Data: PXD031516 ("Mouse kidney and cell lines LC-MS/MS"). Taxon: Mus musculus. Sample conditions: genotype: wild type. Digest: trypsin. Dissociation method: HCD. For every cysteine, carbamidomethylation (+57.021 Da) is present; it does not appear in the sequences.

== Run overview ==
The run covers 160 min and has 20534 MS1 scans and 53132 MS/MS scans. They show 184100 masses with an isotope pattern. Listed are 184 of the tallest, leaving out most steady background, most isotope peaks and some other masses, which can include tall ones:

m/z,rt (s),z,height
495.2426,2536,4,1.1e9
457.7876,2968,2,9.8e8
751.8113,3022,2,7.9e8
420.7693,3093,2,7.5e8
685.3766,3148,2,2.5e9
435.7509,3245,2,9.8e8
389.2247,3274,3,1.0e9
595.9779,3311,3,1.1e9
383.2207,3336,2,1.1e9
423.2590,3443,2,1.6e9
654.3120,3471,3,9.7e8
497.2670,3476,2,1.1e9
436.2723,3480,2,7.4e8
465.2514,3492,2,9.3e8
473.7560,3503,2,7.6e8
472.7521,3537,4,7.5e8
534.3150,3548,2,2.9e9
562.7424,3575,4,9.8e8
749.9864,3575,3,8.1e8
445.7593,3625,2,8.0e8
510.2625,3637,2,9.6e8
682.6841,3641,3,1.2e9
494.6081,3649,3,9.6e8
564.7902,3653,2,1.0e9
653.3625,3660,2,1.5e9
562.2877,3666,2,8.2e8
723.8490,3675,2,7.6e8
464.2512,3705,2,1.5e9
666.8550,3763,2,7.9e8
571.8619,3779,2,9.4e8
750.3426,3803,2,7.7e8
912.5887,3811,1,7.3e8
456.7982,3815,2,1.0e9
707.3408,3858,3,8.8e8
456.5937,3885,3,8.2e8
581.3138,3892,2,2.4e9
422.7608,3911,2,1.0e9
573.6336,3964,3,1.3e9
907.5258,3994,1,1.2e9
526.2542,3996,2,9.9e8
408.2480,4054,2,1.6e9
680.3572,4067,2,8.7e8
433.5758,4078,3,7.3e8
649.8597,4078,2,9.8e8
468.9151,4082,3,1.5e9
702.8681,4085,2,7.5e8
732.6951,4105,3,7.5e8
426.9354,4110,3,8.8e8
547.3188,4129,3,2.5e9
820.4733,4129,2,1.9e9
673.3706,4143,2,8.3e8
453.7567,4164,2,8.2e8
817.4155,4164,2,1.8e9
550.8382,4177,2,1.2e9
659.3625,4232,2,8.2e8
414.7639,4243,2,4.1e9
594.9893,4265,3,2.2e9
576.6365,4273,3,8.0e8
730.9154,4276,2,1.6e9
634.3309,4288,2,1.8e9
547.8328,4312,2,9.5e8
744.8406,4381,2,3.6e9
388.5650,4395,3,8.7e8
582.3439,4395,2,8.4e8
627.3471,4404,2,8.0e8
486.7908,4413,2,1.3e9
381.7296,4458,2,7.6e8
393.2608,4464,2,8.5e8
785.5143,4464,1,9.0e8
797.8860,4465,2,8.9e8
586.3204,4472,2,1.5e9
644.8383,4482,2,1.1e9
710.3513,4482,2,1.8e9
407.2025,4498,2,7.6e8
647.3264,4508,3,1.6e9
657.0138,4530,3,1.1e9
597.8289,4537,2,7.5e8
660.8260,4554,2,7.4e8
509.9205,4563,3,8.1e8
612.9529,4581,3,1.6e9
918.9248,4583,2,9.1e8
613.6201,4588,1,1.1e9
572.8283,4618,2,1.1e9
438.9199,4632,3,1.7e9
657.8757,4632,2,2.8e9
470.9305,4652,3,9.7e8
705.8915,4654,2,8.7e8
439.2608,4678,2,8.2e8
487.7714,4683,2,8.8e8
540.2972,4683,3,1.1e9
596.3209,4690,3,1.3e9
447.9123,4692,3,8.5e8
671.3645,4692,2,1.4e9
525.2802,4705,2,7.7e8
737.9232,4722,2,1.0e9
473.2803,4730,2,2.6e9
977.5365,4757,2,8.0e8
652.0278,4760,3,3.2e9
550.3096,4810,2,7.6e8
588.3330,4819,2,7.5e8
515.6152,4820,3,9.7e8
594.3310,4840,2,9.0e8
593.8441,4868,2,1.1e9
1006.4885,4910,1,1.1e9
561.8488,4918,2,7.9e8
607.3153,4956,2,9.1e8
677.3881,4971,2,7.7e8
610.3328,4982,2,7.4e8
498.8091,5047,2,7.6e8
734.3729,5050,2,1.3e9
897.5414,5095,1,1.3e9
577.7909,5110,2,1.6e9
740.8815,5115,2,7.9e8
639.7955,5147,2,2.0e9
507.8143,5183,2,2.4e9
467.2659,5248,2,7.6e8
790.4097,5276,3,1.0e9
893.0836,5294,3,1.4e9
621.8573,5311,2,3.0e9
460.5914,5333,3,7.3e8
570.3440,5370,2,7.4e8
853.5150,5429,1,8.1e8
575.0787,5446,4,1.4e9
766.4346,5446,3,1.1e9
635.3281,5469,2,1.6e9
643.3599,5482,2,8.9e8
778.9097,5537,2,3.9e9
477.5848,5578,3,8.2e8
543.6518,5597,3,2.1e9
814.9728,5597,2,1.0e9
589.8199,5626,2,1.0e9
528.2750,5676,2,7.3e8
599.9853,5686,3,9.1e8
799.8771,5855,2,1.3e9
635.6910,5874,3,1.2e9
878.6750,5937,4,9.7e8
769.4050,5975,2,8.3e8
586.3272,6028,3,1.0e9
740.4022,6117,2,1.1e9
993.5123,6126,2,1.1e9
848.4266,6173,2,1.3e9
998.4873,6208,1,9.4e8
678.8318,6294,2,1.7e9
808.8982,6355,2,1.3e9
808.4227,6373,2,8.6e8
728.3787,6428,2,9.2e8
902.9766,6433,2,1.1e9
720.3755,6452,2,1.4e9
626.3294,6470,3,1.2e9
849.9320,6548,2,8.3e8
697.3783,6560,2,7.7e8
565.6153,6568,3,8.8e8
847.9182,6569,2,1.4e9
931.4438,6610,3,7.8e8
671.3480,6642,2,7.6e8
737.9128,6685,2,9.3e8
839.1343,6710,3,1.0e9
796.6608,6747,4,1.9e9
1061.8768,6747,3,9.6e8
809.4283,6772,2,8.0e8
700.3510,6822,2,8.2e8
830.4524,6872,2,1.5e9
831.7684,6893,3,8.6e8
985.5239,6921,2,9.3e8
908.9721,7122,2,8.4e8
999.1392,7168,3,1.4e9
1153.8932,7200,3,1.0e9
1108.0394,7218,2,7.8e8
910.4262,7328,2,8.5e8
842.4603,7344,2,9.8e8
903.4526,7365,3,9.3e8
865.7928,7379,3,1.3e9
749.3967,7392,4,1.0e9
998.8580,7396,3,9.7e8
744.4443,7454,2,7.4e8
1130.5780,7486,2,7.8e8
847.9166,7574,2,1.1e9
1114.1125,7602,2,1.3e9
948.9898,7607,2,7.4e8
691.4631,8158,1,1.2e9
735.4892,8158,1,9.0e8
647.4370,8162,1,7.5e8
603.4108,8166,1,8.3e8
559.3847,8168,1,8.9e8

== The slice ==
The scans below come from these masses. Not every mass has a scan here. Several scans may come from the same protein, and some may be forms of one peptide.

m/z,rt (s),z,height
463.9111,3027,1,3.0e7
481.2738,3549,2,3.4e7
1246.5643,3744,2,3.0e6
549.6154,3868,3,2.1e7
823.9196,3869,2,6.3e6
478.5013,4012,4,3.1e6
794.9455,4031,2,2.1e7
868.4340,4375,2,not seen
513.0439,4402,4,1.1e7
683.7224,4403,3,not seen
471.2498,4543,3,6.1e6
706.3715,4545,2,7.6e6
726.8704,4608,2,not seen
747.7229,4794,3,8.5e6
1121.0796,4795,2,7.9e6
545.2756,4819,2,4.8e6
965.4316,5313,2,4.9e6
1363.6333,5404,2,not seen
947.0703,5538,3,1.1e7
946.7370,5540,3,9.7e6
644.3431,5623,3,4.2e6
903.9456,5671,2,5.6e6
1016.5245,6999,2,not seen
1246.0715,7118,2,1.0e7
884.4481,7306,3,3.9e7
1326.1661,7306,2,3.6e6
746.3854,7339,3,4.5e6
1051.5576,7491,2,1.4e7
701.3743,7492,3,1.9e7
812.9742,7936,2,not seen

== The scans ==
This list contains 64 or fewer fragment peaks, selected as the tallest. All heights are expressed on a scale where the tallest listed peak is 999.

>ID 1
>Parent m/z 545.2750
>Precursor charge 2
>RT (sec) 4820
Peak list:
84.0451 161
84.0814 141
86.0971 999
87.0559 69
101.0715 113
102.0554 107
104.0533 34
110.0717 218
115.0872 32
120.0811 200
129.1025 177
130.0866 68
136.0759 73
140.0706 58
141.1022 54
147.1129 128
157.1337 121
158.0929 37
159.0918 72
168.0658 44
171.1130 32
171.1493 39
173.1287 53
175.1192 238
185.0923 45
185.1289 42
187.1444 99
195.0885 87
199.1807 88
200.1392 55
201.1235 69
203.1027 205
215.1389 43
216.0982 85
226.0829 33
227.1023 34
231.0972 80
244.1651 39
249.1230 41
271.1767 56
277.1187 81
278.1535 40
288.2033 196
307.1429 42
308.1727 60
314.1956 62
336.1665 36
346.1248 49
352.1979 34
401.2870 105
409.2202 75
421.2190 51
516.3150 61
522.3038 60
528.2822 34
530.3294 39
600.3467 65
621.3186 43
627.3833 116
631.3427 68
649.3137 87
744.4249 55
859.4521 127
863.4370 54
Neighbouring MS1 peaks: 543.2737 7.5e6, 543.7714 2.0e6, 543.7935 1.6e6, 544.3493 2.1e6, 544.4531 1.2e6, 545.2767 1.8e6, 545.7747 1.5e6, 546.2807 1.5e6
Peak identities: 84.0451 imm. E-H2O; 86.0971 imm. L/I; 102.0554 imm. E; 158.0929 y1-NH3; 175.1192 y1; 203.1027 a2; 231.0972 b2; 271.1767 y2-NH3; 288.2033 y2; 346.1248 b3; 401.2870 y3; 516.3150 y4; 631.3427 y5; 744.4249 y6; 859.4521 y7
Rank 1: TEDLDDIIR (very high)
From: Sciellin (Scel, Q9EQG3)

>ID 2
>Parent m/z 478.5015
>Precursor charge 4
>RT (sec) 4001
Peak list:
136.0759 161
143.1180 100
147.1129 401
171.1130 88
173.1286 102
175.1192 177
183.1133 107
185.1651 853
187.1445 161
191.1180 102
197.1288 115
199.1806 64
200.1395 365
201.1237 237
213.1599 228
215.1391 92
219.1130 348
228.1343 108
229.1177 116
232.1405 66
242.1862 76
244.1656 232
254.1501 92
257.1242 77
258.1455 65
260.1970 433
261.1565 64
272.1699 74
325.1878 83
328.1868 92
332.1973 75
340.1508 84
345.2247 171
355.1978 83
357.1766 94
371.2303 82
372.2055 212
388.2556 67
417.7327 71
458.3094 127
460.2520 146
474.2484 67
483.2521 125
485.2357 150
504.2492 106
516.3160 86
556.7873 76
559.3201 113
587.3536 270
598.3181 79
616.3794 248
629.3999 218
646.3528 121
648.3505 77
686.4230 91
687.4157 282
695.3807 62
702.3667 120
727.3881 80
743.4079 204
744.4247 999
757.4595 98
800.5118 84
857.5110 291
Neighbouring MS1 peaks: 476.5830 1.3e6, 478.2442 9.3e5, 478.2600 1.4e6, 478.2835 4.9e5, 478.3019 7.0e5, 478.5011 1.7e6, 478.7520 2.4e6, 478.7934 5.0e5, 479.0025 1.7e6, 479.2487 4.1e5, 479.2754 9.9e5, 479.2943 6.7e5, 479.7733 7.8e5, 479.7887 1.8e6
Peak identities: 147.1129 y1; 258.1455 y2-H2O; 371.2303 y3-H2O; 417.7327 b7++; 474.2484 precursor-NH3++++; 483.2521 b8++; 556.7873 b9++; 702.3667 y6
Rank 1: HTQIRPTMFPPTDLEK (high)
From: RNA cytosine C(5)-methyltransferase NSUN2 (Nsun2, Q1HFZ0)

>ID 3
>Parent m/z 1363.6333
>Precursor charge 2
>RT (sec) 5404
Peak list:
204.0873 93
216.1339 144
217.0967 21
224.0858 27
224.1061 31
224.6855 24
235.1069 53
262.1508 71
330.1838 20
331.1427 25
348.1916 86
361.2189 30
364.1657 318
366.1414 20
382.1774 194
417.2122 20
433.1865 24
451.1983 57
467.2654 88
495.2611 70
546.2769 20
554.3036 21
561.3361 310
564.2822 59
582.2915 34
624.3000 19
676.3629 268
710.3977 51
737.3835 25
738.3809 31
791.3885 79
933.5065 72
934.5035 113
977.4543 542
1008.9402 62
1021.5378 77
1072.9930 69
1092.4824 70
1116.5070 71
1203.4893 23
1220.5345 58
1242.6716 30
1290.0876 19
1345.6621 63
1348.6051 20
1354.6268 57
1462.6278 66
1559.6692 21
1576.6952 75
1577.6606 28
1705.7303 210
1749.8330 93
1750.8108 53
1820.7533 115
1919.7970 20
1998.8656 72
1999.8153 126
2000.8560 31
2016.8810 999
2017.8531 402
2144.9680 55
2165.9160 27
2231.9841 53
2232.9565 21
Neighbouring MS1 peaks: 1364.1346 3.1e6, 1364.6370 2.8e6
Peak identities: 216.1339 SK internal; 217.0967 b2-H2O; 235.1069 b2; 262.1508 y2; 330.1838 SFL-H2O internal; 348.1916 SFL internal; 361.2189 y3; 364.1657 b3-H2O; 382.1774 b3; 467.2654 a4; 495.2611 b4; 561.3361 y5; 564.2822 b5-H2O; 582.2915 b5; 676.3629 y6; 791.3885 y7; 977.4543 y9; 1008.9402 y18++; 1021.5378 b9; 1072.9930 y19++; 1092.4824 y10; 1116.5070 y20++; 1220.5345 y11; 1290.0876 y23++; 1348.6051 y12; 1354.6268 precursor-H2O++; 1462.6278 y13; 1559.6692 y14-NH3; 1576.6952 y14; 1705.7303 y15; 1820.7533 y16; 1998.8656 y18-H2O; 2016.8810 y18; 2144.9680 y19; 2165.9160 b19; 2231.9841 y20
Rank 1: FSFLSKPVDENNQQDGEDDSLVSR (very high)
From: Nuclear pore complex protein Nup98-Nup96 (Nup98, Q6PFD9)

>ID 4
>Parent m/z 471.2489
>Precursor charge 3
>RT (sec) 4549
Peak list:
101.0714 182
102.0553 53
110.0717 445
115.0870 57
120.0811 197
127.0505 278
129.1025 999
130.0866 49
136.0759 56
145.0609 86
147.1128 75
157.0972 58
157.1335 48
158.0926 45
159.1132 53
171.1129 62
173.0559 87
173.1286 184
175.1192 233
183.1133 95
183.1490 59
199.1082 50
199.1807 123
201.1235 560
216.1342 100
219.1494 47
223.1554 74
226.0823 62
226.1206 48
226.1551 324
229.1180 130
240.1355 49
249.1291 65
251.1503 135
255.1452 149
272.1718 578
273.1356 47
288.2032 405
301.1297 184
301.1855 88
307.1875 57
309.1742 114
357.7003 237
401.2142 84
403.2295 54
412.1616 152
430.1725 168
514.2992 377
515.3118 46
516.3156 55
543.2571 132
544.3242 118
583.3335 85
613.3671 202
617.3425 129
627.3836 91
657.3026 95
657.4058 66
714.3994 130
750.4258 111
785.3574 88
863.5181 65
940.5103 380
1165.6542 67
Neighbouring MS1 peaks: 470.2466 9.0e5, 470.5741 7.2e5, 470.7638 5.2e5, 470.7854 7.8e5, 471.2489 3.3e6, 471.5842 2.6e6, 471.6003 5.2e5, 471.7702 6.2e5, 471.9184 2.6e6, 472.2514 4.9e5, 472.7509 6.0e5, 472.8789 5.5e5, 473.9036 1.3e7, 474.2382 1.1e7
Peak identities: 101.0714 imm. Q; 102.0553 imm. E; 110.0717 imm. H; 136.0759 imm. Y; 158.0926 y1-NH3; 175.1192 y1; 255.1452 y2-NH3; 272.1718 y2; 273.1356 a2; 301.1297 b2; 401.2142 y3; 412.1616 b3-H2O; 430.1725 b3; 514.2992 y4; 543.2571 b4; 627.3836 y5; 657.3026 b5; 785.3574 b6
Rank 1: HYELNQLLEPR (very high)
From: Nuclear pore complex protein Nup98-Nup96 (Nup98, Q6PFD9)

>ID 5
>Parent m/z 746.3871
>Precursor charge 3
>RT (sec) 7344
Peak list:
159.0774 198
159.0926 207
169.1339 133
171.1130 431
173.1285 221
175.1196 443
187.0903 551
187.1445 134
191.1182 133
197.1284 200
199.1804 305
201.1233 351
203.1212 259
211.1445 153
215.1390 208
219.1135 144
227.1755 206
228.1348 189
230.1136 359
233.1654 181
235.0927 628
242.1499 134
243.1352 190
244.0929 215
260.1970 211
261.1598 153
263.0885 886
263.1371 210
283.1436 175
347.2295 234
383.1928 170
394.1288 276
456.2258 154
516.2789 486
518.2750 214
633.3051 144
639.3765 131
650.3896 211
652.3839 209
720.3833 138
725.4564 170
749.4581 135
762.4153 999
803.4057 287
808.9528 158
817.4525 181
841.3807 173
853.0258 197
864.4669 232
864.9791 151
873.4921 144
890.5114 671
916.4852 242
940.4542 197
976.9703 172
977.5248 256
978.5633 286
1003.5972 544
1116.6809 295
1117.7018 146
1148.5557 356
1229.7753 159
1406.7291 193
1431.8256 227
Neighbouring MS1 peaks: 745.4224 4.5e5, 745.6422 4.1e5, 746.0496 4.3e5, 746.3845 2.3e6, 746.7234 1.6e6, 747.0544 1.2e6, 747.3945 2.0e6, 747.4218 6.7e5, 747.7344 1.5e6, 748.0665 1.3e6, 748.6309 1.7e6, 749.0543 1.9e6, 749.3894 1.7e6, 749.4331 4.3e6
Peak identities: 175.1196 y1; 235.0927 a2; 263.0885 b2; 394.1288 b3; 762.4153 y6; 808.9528 y14++; 864.4669 y15-NH3++; 873.4921 y7-NH3; 890.5114 y7; 1003.5972 y8; 1116.6809 y9; 1229.7753 y10; 1431.8256 y12
Rank 1: MMMVQNASDLLIKPLETFR (very high)
From: Oligophrenin-1 (Ophn1, Q99J31)

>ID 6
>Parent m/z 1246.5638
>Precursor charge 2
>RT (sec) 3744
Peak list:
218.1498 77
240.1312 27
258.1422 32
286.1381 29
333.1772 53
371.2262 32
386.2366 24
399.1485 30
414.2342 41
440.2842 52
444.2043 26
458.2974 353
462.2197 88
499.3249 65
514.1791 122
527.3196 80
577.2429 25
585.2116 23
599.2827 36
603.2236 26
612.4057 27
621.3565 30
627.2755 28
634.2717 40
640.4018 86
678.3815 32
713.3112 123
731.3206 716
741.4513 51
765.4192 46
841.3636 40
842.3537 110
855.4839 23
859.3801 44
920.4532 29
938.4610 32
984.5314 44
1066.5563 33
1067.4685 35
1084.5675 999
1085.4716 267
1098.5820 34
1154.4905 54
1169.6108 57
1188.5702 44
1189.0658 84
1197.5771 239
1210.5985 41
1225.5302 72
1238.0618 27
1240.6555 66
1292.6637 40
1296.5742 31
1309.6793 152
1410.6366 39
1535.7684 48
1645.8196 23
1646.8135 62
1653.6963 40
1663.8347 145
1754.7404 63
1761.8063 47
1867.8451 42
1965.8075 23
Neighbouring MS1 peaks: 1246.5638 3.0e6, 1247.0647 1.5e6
Peak identities: 218.1498 y2; 240.1312 b2-H2O; 258.1422 b2; 286.1381 EGV internal; 333.1772 y3; 386.2366 a4; 399.1485 PGDE internal; 414.2342 b4; 444.2043 y4-H2O; 462.2197 y4; 499.3249 a5; 514.1791 PGDED internal; 527.3196 b5; 577.2429 y5; 585.2116 PGDEDA internal; 612.4057 a6; 634.2717 y6; 640.4018 b6; 713.3112 y7-H2O; 731.3206 y7; 741.4513 b7; 841.3636 y8-H2O; 842.3537 y8-NH3; 855.4839 b8; 859.3801 y8; 984.5314 b9; 1067.4685 y10-H2O; 1085.4716 y10; 1098.5820 b10; 1154.4905 y11-H3PO4; 1169.6108 b11; 1197.5771 precursor-H3PO4++; 1225.5302 y12-H3PO4; 1238.0618 precursor-NH3++; 1240.6555 b12; 1296.5742 y13-H3PO4; 1309.6793 b13-H3PO4; 1535.7684 b15-H3PO4; 1653.6963 y16-H3PO4; 1663.8347 b16-H3PO4; 1754.7404 y17-H3PO4; 1761.8063 b16; 1867.8451 y18-H3PO4; 1965.8075 y18
Rank 1: KEGVILTNENAAS[Phospho]PEQPGDEDAK (very high)
From: RNA cytosine C(5)-methyltransferase NSUN2 (Nsun2, Q1HFZ0)

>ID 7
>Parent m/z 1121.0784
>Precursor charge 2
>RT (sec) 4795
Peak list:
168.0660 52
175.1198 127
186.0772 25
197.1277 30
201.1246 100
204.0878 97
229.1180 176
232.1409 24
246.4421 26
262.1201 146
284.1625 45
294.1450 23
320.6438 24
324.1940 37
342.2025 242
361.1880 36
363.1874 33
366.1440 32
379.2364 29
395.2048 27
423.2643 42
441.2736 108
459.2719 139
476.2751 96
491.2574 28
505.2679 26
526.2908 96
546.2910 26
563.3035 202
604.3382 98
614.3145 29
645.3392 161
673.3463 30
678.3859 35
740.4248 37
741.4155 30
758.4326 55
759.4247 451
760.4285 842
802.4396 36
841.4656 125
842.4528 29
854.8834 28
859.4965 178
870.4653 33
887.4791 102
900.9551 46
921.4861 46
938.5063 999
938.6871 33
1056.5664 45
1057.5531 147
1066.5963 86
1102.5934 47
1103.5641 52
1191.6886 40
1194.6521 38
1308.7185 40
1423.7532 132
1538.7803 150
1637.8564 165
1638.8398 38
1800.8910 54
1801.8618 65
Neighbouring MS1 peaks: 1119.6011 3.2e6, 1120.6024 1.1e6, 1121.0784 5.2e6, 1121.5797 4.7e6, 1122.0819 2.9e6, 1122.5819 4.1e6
Peak identities: 175.1198 y1; 201.1246 a2; 229.1180 b2; 324.1940 b3-H2O; 342.2025 b3; 423.2643 b4-H2O; 441.2736 b4; 459.2719 y4; 604.3382 b5; 645.3392 y6; 841.4656 y8; 900.9551 y16++; 921.4861 y9-NH3; 938.5063 y9; 1056.5664 y19++; 1066.5963 y10; 1194.6521 y11; 1308.7185 y12; 1423.7532 y13; 1538.7803 y14; 1637.8564 y15; 1800.8910 y16
Rank 1: EVIVYVDDNQKPPVGEGLNR (very high)
From: Nuclear pore complex protein Nup98-Nup96 (Nup98, Q6PFD9)

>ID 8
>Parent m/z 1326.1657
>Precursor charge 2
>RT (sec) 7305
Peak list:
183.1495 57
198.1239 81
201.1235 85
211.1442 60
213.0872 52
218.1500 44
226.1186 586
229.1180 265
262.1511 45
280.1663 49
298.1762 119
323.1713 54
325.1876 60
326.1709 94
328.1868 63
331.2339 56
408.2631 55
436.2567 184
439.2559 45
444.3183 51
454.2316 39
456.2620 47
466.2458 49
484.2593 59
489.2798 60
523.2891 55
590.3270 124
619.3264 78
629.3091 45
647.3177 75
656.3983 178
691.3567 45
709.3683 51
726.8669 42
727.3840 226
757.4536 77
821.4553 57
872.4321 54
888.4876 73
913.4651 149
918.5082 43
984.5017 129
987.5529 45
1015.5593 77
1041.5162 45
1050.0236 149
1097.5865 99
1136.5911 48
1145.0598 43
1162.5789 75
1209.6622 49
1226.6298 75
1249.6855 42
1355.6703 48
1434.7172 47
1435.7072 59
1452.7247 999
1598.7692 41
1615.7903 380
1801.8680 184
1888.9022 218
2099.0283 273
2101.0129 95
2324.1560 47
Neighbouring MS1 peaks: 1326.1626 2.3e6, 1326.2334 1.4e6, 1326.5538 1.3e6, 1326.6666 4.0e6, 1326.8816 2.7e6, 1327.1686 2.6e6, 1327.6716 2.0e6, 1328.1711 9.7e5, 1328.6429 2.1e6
Peak identities: 183.1495 PL-CO internal; 198.1239 PQ-CO internal; 201.1235 a2; 211.1442 PL internal; 226.1186 PQ internal; 229.1180 b2; 262.1511 y2; 280.1663 PLS-H2O internal; 298.1762 PLS internal; 323.1713 PQP internal; 325.1876 VPQ internal; 326.1709 EVP internal; 328.1868 b3; 436.2567 PQPL internal; 454.2316 EVPQ internal; 484.2593 PLSW internal; 489.2798 y4; 523.2891 PQPLS internal; 590.3270 y5; 647.3177 PLSWY internal; 709.3683 y6-H2O; 726.8669 y12++; 727.3840 y6; 913.4651 y7; 984.5017 y8; 1041.5162 y17-NH3++; 1050.0236 y17++; 1097.5865 y9; 1162.5789 y19++; 1226.6298 y10; 1355.6703 y11; 1434.7172 y12-H2O; 1435.7072 y12-NH3; 1452.7247 y12; 1598.7692 y13-NH3; 1615.7903 y13; 1801.8680 y14; 1888.9022 y15; 2099.0283 y17; 2324.1560 y19
Rank 1: VEVPQPLSWYPEELAWHTNLSR (very high)
From: RNA cytosine C(5)-methyltransferase NSUN2 (Nsun2, Q1HFZ0)

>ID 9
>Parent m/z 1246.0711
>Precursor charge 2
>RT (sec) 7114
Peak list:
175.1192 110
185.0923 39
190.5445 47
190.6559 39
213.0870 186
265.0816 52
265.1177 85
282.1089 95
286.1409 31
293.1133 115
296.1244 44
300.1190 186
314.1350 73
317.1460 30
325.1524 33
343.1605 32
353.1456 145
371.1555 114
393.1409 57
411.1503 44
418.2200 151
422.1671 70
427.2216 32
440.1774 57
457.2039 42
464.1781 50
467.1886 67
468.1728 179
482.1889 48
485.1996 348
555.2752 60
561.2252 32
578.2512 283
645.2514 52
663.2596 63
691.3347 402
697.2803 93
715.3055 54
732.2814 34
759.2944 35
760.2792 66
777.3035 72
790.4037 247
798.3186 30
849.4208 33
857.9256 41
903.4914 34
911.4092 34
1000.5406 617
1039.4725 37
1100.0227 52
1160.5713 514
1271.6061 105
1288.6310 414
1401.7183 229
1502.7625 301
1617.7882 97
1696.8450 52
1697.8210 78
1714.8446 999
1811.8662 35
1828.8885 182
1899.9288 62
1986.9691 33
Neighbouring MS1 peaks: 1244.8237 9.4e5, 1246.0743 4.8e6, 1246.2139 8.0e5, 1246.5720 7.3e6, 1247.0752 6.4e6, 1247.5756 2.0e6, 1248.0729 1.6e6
Peak identities: 175.1192 y1; 185.0923 PD-CO internal; 213.0870 PD internal; 265.1177 a2; 282.1089 PDS-H2O internal; 293.1133 b2; 296.1244 PDT-H2O internal; 300.1190 PDS internal; 314.1350 PDT internal; 371.1555 PDSA internal; 418.2200 y3; 427.2216 PDTL internal; 485.1996 PDSAN internal; 555.2752 PDTLQ internal; 561.2252 y4-NH3; 578.2512 y4; 645.2514 b6-H2O; 663.2596 b6; 691.3347 y5; 715.3055 PDTLQC internal; 759.2944 b7-H2O; 760.2792 b7-NH3; 777.3035 b7; 790.4037 y6; 857.9256 y14++; 903.4914 y7; 1000.5406 y8; 1100.0227 y19++; 1160.5713 y9; 1271.6061 y10-NH3; 1288.6310 y10; 1401.7183 y11; 1502.7625 y12; 1617.7882 y13; 1696.8450 y14-H2O; 1697.8210 y14-NH3; 1714.8446 y14; 1811.8662 y15-NH3; 1828.8885 y15; 1899.9288 y16; 1986.9691 y17
Rank 1: YEPDSANPDTLQCPIVLCGWR (very high)
From: RNA cytosine C(5)-methyltransferase NSUN2 (Nsun2, Q1HFZ0)

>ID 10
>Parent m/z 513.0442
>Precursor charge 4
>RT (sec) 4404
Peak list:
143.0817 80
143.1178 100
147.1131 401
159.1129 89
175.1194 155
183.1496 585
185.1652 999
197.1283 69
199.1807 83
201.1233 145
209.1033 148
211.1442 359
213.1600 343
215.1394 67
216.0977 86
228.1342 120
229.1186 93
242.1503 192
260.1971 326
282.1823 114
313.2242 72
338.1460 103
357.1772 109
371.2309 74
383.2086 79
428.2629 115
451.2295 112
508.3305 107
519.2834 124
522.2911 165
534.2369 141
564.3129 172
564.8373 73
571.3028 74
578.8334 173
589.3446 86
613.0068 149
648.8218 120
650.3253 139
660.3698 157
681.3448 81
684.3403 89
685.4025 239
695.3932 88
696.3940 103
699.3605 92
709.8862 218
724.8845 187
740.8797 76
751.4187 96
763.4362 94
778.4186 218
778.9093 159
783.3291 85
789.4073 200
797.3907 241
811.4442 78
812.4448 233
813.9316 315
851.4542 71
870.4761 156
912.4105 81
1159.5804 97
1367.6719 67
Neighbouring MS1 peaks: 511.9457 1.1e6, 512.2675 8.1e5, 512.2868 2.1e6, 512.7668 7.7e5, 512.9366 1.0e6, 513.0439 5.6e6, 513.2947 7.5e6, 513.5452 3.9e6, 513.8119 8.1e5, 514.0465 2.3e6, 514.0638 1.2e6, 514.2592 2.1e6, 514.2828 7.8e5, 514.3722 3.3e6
Peak identities: 147.1131 y1; 185.1652 a2; 213.1600 b2; 260.1971 y2; 282.1823 PLA internal; 371.2309 y3-H2O; 519.2834 y13+++; 613.0068 y16+++; 681.3448 y5; 709.8862 y12++; 778.4186 y13++; 813.9316 y14++; 851.4542 y7; 870.4761 y15++
Rank 1: VLPLAHSQRPVGLYEELK (very high)
From: Multiple inositol polyphosphate phosphatase 1 (Minpp1, Q9Z2L6)

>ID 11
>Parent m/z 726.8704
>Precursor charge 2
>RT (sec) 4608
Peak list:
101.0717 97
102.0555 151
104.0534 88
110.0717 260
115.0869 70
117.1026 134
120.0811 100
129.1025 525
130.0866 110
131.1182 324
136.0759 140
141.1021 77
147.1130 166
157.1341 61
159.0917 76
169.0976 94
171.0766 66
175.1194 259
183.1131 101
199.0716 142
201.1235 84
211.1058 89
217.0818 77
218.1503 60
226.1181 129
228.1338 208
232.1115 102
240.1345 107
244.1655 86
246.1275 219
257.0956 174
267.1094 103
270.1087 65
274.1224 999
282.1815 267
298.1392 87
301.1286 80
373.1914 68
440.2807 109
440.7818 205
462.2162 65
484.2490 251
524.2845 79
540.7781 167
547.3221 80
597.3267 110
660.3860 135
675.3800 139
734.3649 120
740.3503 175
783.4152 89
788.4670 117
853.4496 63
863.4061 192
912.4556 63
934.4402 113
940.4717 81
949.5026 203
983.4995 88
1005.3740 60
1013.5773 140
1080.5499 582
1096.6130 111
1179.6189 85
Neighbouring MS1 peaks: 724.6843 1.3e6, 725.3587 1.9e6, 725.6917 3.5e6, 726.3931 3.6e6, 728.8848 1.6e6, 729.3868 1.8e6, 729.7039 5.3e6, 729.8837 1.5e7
Peak identities: 102.0555 imm. E; 110.0717 imm. H; 129.1025 y1-H2O; 130.0866 y1-NH3; 147.1130 y1; 159.0917 imm. W; 201.1235 y2-NH3; 218.1503 y2; 246.1275 a2; 274.1224 b2; 298.1392 PAE internal; 373.1914 b3; 484.2490 y4; 540.7781 y9++; 734.3649 PAEWIH internal; 783.4152 y6; 912.4556 y7; 983.4995 y8; 1080.5499 y9; 1179.6189 y10
Rank 1: LCVPAEWIHEAK (very high)
From: Nuclear pore complex protein Nup98-Nup96 (Nup98, Q6PFD9)

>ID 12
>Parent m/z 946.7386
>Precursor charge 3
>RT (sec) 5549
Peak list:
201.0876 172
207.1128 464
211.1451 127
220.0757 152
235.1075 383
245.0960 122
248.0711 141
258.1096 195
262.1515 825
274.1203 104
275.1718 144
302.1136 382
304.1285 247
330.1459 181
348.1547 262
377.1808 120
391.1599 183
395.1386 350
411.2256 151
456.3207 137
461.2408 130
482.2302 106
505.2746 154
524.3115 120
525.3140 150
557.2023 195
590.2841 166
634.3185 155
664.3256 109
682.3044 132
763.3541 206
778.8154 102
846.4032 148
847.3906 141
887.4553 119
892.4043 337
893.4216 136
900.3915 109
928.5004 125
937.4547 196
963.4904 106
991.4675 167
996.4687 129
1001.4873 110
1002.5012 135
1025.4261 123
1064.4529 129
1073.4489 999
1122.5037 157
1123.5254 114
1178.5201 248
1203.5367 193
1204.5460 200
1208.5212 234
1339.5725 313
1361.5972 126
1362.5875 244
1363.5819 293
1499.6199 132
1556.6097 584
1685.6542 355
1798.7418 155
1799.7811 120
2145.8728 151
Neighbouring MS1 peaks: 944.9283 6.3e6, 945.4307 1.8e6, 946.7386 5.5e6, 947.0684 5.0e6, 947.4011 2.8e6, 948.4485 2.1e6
Peak identities: 207.1128 a2; 211.1451 PL internal; 220.0757 CS-CO internal; 235.1075 b2; 248.0711 CS internal; 262.1515 y2; 330.1459 PSY-H2O internal; 348.1547 PSY internal; 377.1808 y3; 395.1386 b3; 461.2408 LPSY internal; 505.2746 y4; 590.2841 PSYLE internal; 634.3185 y5; 763.3541 y6; 778.8154 y13++; 892.4043 y7; 991.4675 y8; 1064.4529 y18-H2O++; 1073.4489 y18++; 1122.5037 y9; 1178.5201 y20++; 1339.5725 y11; 1499.6199 y12; 1556.6097 y13; 1685.6542 y14; 1798.7418 y15; 2145.8728 y18
Rank 1: YACSPLPSYLEGCGCMVEEEKDSR picked at isotope +1 (very high)
From: Nuclear pore complex protein Nup98-Nup96 (Nup98, Q6PFD9)

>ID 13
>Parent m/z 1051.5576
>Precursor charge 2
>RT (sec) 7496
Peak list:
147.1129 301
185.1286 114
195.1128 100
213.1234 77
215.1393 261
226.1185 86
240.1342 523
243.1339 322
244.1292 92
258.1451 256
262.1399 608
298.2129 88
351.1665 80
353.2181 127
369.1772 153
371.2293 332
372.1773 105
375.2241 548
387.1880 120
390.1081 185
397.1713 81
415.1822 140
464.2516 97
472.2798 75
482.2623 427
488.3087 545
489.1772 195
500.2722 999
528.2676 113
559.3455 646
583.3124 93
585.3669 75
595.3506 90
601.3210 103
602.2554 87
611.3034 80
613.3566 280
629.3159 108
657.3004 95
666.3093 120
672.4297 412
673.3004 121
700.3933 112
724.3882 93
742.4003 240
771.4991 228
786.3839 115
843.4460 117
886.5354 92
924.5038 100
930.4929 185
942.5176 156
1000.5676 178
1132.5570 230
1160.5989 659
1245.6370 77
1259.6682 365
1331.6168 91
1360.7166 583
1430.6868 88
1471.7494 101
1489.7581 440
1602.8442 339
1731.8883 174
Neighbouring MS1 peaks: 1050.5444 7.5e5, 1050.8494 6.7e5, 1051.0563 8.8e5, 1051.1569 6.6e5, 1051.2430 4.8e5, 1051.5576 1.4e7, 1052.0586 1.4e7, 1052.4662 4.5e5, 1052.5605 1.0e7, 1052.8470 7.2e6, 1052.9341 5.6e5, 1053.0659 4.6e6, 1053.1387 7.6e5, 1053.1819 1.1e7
Peak identities: 147.1129 y1; 185.1286 LA internal; 215.1393 a2; 240.1342 EK-H2O internal; 243.1339 b2; 244.1292 y2-H2O; 258.1451 EK internal; 262.1399 y2; 298.2129 LAL internal; 353.2181 b3-H2O; 369.1772 EKE-H2O internal; 371.2293 b3; 372.1773 ELE internal; 375.2241 y3; 387.1880 EKE internal; 390.1081 CND internal; 472.2798 a4; 482.2623 b4-H2O; 488.3087 y4; 489.1772 VCND internal; 500.2722 b4; 559.3455 y5; 595.3506 b5-H2O; 613.3566 b5; 657.3004 b11-H2O++; 666.3093 b11++; 672.4297 y6; 724.3882 b6-H2O; 742.4003 b6; 771.4991 y7; 843.4460 b7; 924.5038 b8-H2O; 930.4929 y16++; 942.5176 b8; 1000.5676 y9; 1160.5989 y10; 1259.6682 y11; 1331.6168 b11; 1360.7166 y12; 1430.6868 b12; 1471.7494 y13-H2O; 1489.7581 y13; 1602.8442 y14; 1731.8883 y15
Rank 1: IEKELETVCNDVLALLDK (very high)
From: 14-3-3 protein eta (Ywhah, P68510)

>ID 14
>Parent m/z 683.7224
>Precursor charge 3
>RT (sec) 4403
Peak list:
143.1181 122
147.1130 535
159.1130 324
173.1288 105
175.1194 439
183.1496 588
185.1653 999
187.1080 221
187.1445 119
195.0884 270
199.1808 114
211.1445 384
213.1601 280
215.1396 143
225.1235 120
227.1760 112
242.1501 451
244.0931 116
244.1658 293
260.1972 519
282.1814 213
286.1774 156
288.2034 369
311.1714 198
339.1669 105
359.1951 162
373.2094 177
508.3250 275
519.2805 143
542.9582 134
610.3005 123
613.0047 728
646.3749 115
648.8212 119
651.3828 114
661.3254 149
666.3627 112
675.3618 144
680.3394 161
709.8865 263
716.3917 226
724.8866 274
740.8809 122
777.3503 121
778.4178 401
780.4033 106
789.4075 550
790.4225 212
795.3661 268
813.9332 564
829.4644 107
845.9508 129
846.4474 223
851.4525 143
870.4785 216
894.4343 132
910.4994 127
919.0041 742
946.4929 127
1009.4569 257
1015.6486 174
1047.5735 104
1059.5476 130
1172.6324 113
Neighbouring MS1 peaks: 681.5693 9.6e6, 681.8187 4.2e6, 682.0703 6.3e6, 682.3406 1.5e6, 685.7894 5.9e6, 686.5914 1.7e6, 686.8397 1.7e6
The same neutral mass as scan 10, in a different charge state and at about the same time. The peaks in common include that scan's y1, y2, y7, y12++, y13++, y14++, y15++ and y16+++.
Peak identities: 147.1130 y1; 185.1653 a2; 213.1601 b2; 260.1972 y2; 282.1814 PLA internal; 613.0047 y16+++; 709.8865 y12++; 778.4178 y13++; 813.9332 y14++; 829.4644 b8-NH3; 851.4525 y7; 870.4785 y15++; 919.0041 y16++; 1047.5735 y9
Rank 1: VLPLAHSQRPVGLYEELK (very high)
From: Multiple inositol polyphosphate phosphatase 1 (Minpp1, Q9Z2L6)

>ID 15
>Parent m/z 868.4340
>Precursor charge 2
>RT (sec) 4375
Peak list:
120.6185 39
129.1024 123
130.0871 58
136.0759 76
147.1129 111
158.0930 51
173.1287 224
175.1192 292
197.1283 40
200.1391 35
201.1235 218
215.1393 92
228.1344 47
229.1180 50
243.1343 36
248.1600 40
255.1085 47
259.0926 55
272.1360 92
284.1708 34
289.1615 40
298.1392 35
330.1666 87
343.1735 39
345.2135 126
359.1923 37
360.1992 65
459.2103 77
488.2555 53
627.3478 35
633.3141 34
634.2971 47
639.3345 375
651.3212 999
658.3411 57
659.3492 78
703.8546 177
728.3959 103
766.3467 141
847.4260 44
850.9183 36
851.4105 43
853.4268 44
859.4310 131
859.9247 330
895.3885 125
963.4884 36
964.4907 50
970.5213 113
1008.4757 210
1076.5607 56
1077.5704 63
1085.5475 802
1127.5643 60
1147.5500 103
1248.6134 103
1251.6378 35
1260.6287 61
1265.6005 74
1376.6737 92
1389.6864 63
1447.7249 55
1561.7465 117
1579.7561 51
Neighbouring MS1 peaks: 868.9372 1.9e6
Peak identities: 136.0759 imm. Y; 158.0930 y1-NH3; 173.1287 a2; 175.1192 y1; 201.1235 b2; 215.1393 LE-CO internal; 243.1343 LE internal; 259.0926 EE internal; 272.1360 y2-NH3; 289.1615 y2; 330.1666 b3; 343.1735 y3-NH3; 360.1992 y3; 459.2103 b4; 488.2555 y4; 634.2971 y5-NH3; 639.3345 y10++; 651.3212 y5; 703.8546 y11++; 728.3959 b6; 766.3467 y6; 859.4310 precursor-H2O++; 859.9247 precursor-NH3++; 895.3885 y7; 970.5213 b8; 1008.4757 y8; 1085.5475 b9; 1147.5500 y9-NH3; 1248.6134 b10; 1260.6287 y10-NH3; 1376.6737 b11; 1389.6864 y11-NH3; 1561.7465 b13
Rank 1: SLEELRLEDYQANR (very high)
From: Nuclear pore complex protein Nup98-Nup96 (Nup98, Q6PFD9)

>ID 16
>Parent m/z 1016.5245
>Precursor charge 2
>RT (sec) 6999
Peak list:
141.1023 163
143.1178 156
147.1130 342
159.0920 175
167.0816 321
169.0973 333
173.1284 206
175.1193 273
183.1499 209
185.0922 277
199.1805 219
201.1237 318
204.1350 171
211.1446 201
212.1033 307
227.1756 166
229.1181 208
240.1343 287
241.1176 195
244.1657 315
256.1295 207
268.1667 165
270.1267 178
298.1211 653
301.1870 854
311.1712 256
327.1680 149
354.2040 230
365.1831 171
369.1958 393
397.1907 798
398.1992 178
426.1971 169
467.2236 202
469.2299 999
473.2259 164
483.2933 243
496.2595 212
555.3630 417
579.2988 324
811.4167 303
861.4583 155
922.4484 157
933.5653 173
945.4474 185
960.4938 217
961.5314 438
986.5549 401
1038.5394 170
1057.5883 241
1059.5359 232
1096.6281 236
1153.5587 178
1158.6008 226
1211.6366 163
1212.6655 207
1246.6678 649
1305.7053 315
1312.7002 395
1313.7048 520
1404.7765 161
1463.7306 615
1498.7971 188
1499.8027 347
Peak identities: none
Rank 1: not identified

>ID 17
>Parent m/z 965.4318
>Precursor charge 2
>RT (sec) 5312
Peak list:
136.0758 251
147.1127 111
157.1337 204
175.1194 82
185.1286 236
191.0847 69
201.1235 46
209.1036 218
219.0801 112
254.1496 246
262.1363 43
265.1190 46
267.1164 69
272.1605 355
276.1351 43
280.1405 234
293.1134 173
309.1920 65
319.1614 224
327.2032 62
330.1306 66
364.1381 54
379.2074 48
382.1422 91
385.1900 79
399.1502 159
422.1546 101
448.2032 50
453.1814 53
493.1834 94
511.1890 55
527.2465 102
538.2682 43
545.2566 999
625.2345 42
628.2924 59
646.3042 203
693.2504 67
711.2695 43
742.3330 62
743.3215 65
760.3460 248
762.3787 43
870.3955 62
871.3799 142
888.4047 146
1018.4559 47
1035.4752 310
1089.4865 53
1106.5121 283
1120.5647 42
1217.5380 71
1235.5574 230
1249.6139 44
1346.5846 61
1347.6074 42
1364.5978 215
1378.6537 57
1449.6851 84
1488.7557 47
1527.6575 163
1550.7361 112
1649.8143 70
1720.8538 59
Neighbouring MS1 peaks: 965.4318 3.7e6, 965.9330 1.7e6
Peak identities: 136.0758 imm. Y; 147.1127 y1; 157.1337 a2; 185.1286 b2; 191.0847 SM-CO internal; 201.1235 LS internal; 219.0801 SM internal; 254.1496 b3-H2O; 262.1363 y2; 265.1190 YE-CO internal; 272.1605 b3; 276.1351 FQ internal; 293.1134 YE internal; 319.1614 y3; 330.1306 EEA internal; 382.1422 SMY internal; 385.1900 b4-H2O; 399.1502 PEGD internal; 422.1546 YEE internal; 448.2032 y4; 511.1890 SMYE internal; 527.2465 y5-H2O; 545.2566 y5; 628.2924 y6-H2O; 646.3042 y6; 742.3330 y7-H2O; 743.3215 y7-NH3; 760.3460 y7; 870.3955 y8-H2O; 871.3799 y8-NH3; 888.4047 y8; 1018.4559 y9-NH3; 1035.4752 y9; 1089.4865 y10-NH3; 1106.5121 y10; 1217.5380 y11-H2O; 1235.5574 y11; 1346.5846 y12-H2O; 1364.5978 y12; 1527.6575 y13
Rank 1: ALSMYEEAFQNTPEGDK (very high)
From: Nuclear pore complex protein Nup98-Nup96 (Nup98, Q6PFD9)

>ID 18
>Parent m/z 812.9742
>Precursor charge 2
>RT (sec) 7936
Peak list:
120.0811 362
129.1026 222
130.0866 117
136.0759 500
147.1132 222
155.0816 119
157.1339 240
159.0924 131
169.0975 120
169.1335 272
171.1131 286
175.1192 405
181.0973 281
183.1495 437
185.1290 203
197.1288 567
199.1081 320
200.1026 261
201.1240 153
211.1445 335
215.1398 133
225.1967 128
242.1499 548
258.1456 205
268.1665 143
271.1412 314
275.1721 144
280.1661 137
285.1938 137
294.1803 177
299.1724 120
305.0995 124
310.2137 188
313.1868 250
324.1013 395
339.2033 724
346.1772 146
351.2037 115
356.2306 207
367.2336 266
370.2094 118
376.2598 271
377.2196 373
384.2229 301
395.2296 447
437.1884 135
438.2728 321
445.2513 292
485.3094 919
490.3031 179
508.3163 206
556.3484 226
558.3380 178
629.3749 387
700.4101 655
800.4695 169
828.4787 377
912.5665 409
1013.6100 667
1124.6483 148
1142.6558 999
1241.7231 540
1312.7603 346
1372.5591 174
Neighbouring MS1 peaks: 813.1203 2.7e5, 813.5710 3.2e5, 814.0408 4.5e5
Peak identities: 157.1339 a2; 175.1192 y1; 185.1290 b2; 200.1026 GAA internal; 242.1499 b3; 271.1412 GAAA internal; 285.1938 a4; 299.1724 GAAV internal; 313.1868 b4; 356.2306 a5; 384.2229 b5; 445.2513 y5; 558.3380 y6; 629.3749 y7; 700.4101 y8; 912.5665 y10; 1013.6100 y11; 1124.6483 y12-H2O; 1142.6558 y12; 1241.7231 y13; 1312.7603 y14
Rank 1: ALGAAVETVLAALGAAAR (very high)
From: Cardiotrophin-1 (Ctf1, Q60753)

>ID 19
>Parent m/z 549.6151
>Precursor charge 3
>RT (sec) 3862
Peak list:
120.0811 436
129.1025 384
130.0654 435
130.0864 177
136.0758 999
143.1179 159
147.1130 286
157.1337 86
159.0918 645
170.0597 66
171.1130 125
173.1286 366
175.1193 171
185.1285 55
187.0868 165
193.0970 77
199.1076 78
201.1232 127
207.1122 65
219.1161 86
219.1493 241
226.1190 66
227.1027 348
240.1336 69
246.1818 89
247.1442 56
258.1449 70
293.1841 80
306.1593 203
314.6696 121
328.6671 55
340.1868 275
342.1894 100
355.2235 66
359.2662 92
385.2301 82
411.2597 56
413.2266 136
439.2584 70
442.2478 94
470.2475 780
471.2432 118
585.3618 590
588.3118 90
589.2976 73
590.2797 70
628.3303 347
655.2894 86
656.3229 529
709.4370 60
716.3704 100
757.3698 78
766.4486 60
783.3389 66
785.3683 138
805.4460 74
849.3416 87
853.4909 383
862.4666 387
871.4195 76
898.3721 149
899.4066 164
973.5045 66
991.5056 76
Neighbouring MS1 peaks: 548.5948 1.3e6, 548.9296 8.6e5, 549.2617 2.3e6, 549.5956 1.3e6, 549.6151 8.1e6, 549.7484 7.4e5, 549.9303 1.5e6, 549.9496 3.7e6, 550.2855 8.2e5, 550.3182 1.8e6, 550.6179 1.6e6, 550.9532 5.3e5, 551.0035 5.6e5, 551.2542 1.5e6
Peak identities: 129.1025 y1-H2O; 130.0864 y1-NH3; 136.0758 imm. Y; 147.1130 y1; 159.0918 imm. W; 199.1076 PE-CO internal; 227.1027 PE internal; 246.1818 y2; 293.1841 y5++; 328.6671 b6++; 340.1868 PEI internal; 342.1894 b3; 359.2662 y3; 385.2301 a4; 413.2266 b4; 439.2584 PEIV internal; 470.2475 b5; 585.3618 y5; 589.2976 y10++; 628.3303 a6; 656.3229 b6; 757.3698 a7; 785.3683 b7; 805.4460 y7; 862.4666 y8; 871.4195 a9; 899.4066 b9; 973.5045 y9-H2O; 991.5056 y9
Rank 1: RGQAGWEGGYPEIVK (very high)
From: RNA cytosine C(5)-methyltransferase NSUN2 (Nsun2, Q1HFZ0)

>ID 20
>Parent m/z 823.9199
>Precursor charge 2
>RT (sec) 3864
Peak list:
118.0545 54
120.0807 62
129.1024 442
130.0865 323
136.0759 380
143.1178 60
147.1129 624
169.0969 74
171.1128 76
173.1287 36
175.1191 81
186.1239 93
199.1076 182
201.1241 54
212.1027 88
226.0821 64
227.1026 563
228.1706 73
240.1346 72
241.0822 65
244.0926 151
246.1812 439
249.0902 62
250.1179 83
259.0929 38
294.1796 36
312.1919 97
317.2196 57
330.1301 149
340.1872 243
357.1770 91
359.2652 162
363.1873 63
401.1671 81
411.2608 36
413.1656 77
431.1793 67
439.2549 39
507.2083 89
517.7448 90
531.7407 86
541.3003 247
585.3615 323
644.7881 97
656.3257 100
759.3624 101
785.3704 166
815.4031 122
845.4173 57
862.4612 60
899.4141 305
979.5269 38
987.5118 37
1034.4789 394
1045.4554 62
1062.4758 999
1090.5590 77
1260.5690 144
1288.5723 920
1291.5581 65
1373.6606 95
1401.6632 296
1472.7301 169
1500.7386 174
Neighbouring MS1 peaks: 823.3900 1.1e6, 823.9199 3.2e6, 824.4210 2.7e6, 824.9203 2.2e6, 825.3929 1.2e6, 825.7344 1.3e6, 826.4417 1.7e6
The same neutral mass as scan 19, at another charge and at about the same time. Shared peaks include that scan's b6, b7, b9, y1, y2, y3, y5 and y8.
Peak identities: 129.1024 y1-H2O; 130.0865 y1-NH3; 136.0759 imm. Y; 147.1129 y1; 199.1076 PE-CO internal; 226.0821 EGG-H2O internal; 227.1026 PE internal; 228.1706 y2-H2O; 244.0926 EGG internal; 246.1812 y2; 340.1872 PEI internal; 359.2652 y3; 439.2549 PEIV internal; 531.7407 b10++; 585.3615 y5; 644.7881 b12++; 656.3257 b6; 785.3704 b7; 815.4031 precursor-NH3++; 862.4612 y8; 899.4141 b9; 1034.4789 a10; 1045.4554 b10-NH3; 1062.4758 b10; 1260.5690 a12; 1288.5723 b12; 1373.6606 a13; 1401.6632 b13; 1472.7301 y14-H2O
Rank 1: RGQAGWEGGYPEIVK (very high)
From: RNA cytosine C(5)-methyltransferase NSUN2 (Nsun2, Q1HFZ0)

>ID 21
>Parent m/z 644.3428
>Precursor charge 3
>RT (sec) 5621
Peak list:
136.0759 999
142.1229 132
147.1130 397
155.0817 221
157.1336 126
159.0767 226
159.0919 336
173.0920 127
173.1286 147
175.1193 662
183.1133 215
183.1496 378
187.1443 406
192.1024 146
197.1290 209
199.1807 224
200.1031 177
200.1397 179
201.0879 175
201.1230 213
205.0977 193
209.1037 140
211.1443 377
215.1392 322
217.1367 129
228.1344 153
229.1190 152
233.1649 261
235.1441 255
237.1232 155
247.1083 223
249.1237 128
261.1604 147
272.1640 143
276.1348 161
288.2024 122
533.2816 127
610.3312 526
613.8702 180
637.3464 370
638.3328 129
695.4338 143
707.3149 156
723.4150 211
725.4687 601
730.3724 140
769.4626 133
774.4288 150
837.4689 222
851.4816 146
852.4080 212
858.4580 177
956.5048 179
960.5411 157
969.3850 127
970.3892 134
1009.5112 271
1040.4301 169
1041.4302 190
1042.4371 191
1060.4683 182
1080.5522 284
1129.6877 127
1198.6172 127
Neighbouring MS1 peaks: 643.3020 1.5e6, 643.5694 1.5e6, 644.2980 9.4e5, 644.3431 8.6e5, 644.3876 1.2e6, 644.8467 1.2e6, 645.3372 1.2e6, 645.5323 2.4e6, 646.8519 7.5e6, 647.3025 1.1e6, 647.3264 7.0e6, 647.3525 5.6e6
Peak identities: 136.0759 imm. Y; 159.0919 imm. W; 175.1193 y1; 610.3312 b5; 637.3464 y4; 723.4150 b6; 837.4689 y6; 851.4816 b7; 1009.5112 y8; 1080.5522 y9
Rank 1: RPLENLQAGDSIWIYR (high)
From: Sciellin (Scel, Q9EQG3)

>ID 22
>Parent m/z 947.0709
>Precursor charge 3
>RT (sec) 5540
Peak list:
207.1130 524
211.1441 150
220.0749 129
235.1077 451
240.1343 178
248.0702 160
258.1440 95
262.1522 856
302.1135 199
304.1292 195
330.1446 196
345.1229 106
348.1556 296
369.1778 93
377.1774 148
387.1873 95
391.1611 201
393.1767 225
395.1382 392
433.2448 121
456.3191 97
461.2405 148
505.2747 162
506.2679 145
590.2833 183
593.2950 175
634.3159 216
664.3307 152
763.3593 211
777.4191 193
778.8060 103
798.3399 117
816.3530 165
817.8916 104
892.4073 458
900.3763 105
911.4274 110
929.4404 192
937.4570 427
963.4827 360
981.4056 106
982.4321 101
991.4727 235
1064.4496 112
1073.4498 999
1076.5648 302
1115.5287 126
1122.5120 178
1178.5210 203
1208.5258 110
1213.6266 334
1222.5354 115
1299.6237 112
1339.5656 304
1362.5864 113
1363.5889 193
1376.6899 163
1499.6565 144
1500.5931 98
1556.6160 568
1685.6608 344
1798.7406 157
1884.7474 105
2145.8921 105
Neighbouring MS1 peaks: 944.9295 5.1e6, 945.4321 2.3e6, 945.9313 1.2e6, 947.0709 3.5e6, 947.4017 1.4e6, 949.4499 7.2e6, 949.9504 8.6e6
Peak identities: 207.1130 a2; 211.1441 PL internal; 220.0749 CS-CO internal; 235.1077 b2; 240.1343 EK-H2O internal; 248.0702 CS internal; 258.1440 EK internal; 262.1522 y2; 330.1446 PSY-H2O internal; 345.1229 CSP internal; 348.1556 PSY internal; 369.1778 EEK-H2O internal; 377.1774 y3; 387.1873 EEK internal; 395.1382 b3; 461.2405 LPSY internal; 505.2747 y4; 590.2833 PSYLE internal; 634.3159 y5; 763.3593 y6; 778.8060 y13++; 892.4073 y7; 981.4056 y16++; 991.4727 y8; 1064.4496 y18-H2O++; 1073.4498 y18++; 1122.5120 y9; 1178.5210 y20++; 1339.5656 y11; 1556.6160 y13; 1685.6608 y14; 1798.7406 y15; 2145.8921 y18
Rank 1: YACSPLPSYLEGCGCMVEEEKDSR picked at isotope +2 (very high)
From: Nuclear pore complex protein Nup98-Nup96 (Nup98, Q6PFD9)

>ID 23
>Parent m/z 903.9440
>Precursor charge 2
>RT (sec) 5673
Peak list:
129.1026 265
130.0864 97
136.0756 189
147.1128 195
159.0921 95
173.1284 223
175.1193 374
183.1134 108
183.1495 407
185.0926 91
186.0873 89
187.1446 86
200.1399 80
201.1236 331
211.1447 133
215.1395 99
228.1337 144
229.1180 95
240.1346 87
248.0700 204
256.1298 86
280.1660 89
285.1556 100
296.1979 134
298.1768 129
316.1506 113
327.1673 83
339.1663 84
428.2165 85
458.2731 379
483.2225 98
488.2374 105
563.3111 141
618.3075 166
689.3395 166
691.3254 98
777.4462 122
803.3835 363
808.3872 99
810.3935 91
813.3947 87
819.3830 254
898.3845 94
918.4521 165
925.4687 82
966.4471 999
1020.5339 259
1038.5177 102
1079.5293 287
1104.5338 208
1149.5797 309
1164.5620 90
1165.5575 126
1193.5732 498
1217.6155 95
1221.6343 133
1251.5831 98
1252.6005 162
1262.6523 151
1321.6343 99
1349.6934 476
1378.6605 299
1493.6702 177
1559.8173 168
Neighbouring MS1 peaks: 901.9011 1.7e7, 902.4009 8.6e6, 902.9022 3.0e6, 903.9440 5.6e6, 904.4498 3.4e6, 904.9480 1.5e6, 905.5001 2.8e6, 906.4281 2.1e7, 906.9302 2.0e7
Peak identities: 175.1193 y1; 248.0700 b2; 280.1660 PIS-H2O internal; 298.1768 PIS internal; 458.2731 y4-H2O; 563.3111 y5; 777.4462 y7; 1020.5339 y9; 1149.5797 y10; 1262.6523 y11; 1349.6934 y12; 1559.8173 y14
Rank 1: SCPISLENETISTLSR (high)
From: DNA polymerase kappa (Polk, Q9QUG2)

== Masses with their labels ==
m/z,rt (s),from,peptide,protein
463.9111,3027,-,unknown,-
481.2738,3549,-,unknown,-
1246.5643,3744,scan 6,KEGVILTNENAAS[Phospho]PEQPGDEDAK,Nsun2
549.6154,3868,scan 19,RGQAGWEGGYPEIVK,Nsun2
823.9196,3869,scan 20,RGQAGWEGGYPEIVK,Nsun2
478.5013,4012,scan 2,HTQIRPTMFPPTDLEK,Nsun2
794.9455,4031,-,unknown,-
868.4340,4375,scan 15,SLEELRLEDYQANR,Nup98
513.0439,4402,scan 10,VLPLAHSQRPVGLYEELK,Minpp1
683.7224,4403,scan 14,VLPLAHSQRPVGLYEELK,Minpp1
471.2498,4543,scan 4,HYELNQLLEPR,Nup98
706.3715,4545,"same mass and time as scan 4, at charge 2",HYELNQLLEPR,Nup98
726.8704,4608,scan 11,LCVPAEWIHEAK,Nup98
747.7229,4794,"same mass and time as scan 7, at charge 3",EVIVYVDDNQKPPVGEGLNR,Nup98
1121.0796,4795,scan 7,EVIVYVDDNQKPPVGEGLNR,Nup98
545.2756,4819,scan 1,TEDLDDIIR,Scel
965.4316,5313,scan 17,ALSMYEEAFQNTPEGDK,Nup98
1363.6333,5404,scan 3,FSFLSKPVDENNQQDGEDDSLVSR,Nup98
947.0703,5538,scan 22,YACSPLPSYLEGCGCMVEEEKDSR picked at isotope +2,Nup98
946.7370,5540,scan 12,YACSPLPSYLEGCGCMVEEEKDSR picked at isotope +1,Nup98
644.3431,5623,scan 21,RPLENLQAGDSIWIYR,Scel
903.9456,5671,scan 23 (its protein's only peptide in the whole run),SCPISLENETISTLSR,Polk (rests on one peptide)
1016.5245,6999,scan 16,unknown,-
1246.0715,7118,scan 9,YEPDSANPDTLQCPIVLCGWR,Nsun2
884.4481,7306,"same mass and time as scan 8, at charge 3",VEVPQPLSWYPEELAWHTNLSR,Nsun2
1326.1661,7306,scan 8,VEVPQPLSWYPEELAWHTNLSR,Nsun2
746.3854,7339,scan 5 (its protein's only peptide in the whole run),MMMVQNASDLLIKPLETFR,Ophn1 (rests on one peptide)
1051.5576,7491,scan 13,IEKELETVCNDVLALLDK,Ywhah
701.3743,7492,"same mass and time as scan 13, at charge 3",IEKELETVCNDVLALLDK,Ywhah
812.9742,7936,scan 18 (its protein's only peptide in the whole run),ALGAAVETVLAALGAAAR,Ctf1 (rests on one peptide)

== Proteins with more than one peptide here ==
- Scans 1 and 21: 2 peptides of Sciellin (Scel, Q9EQG3). These scans cover residues 207-215 and 619-634 of its 652 residues.
- Scans 2, 6, 8, 9, 19 and 20: 5 peptides of RNA cytosine C(5)-methyltransferase NSUN2 (Nsun2, Q1HFZ0). These scans cover residues 29-43, 112-133, 385-400, 660-680 and 711-733 of its 757 residues.
- Scans 3, 4, 7, 11, 12, 15, 17 and 22: 7 peptides of Nuclear pore complex protein Nup98-Nup96 (Nup98, Q6PFD9). These scans cover residues 199-212, 634-657, 798-817, 1444-1484, 1502-1512 and 1608-1619 of its 1816 residues.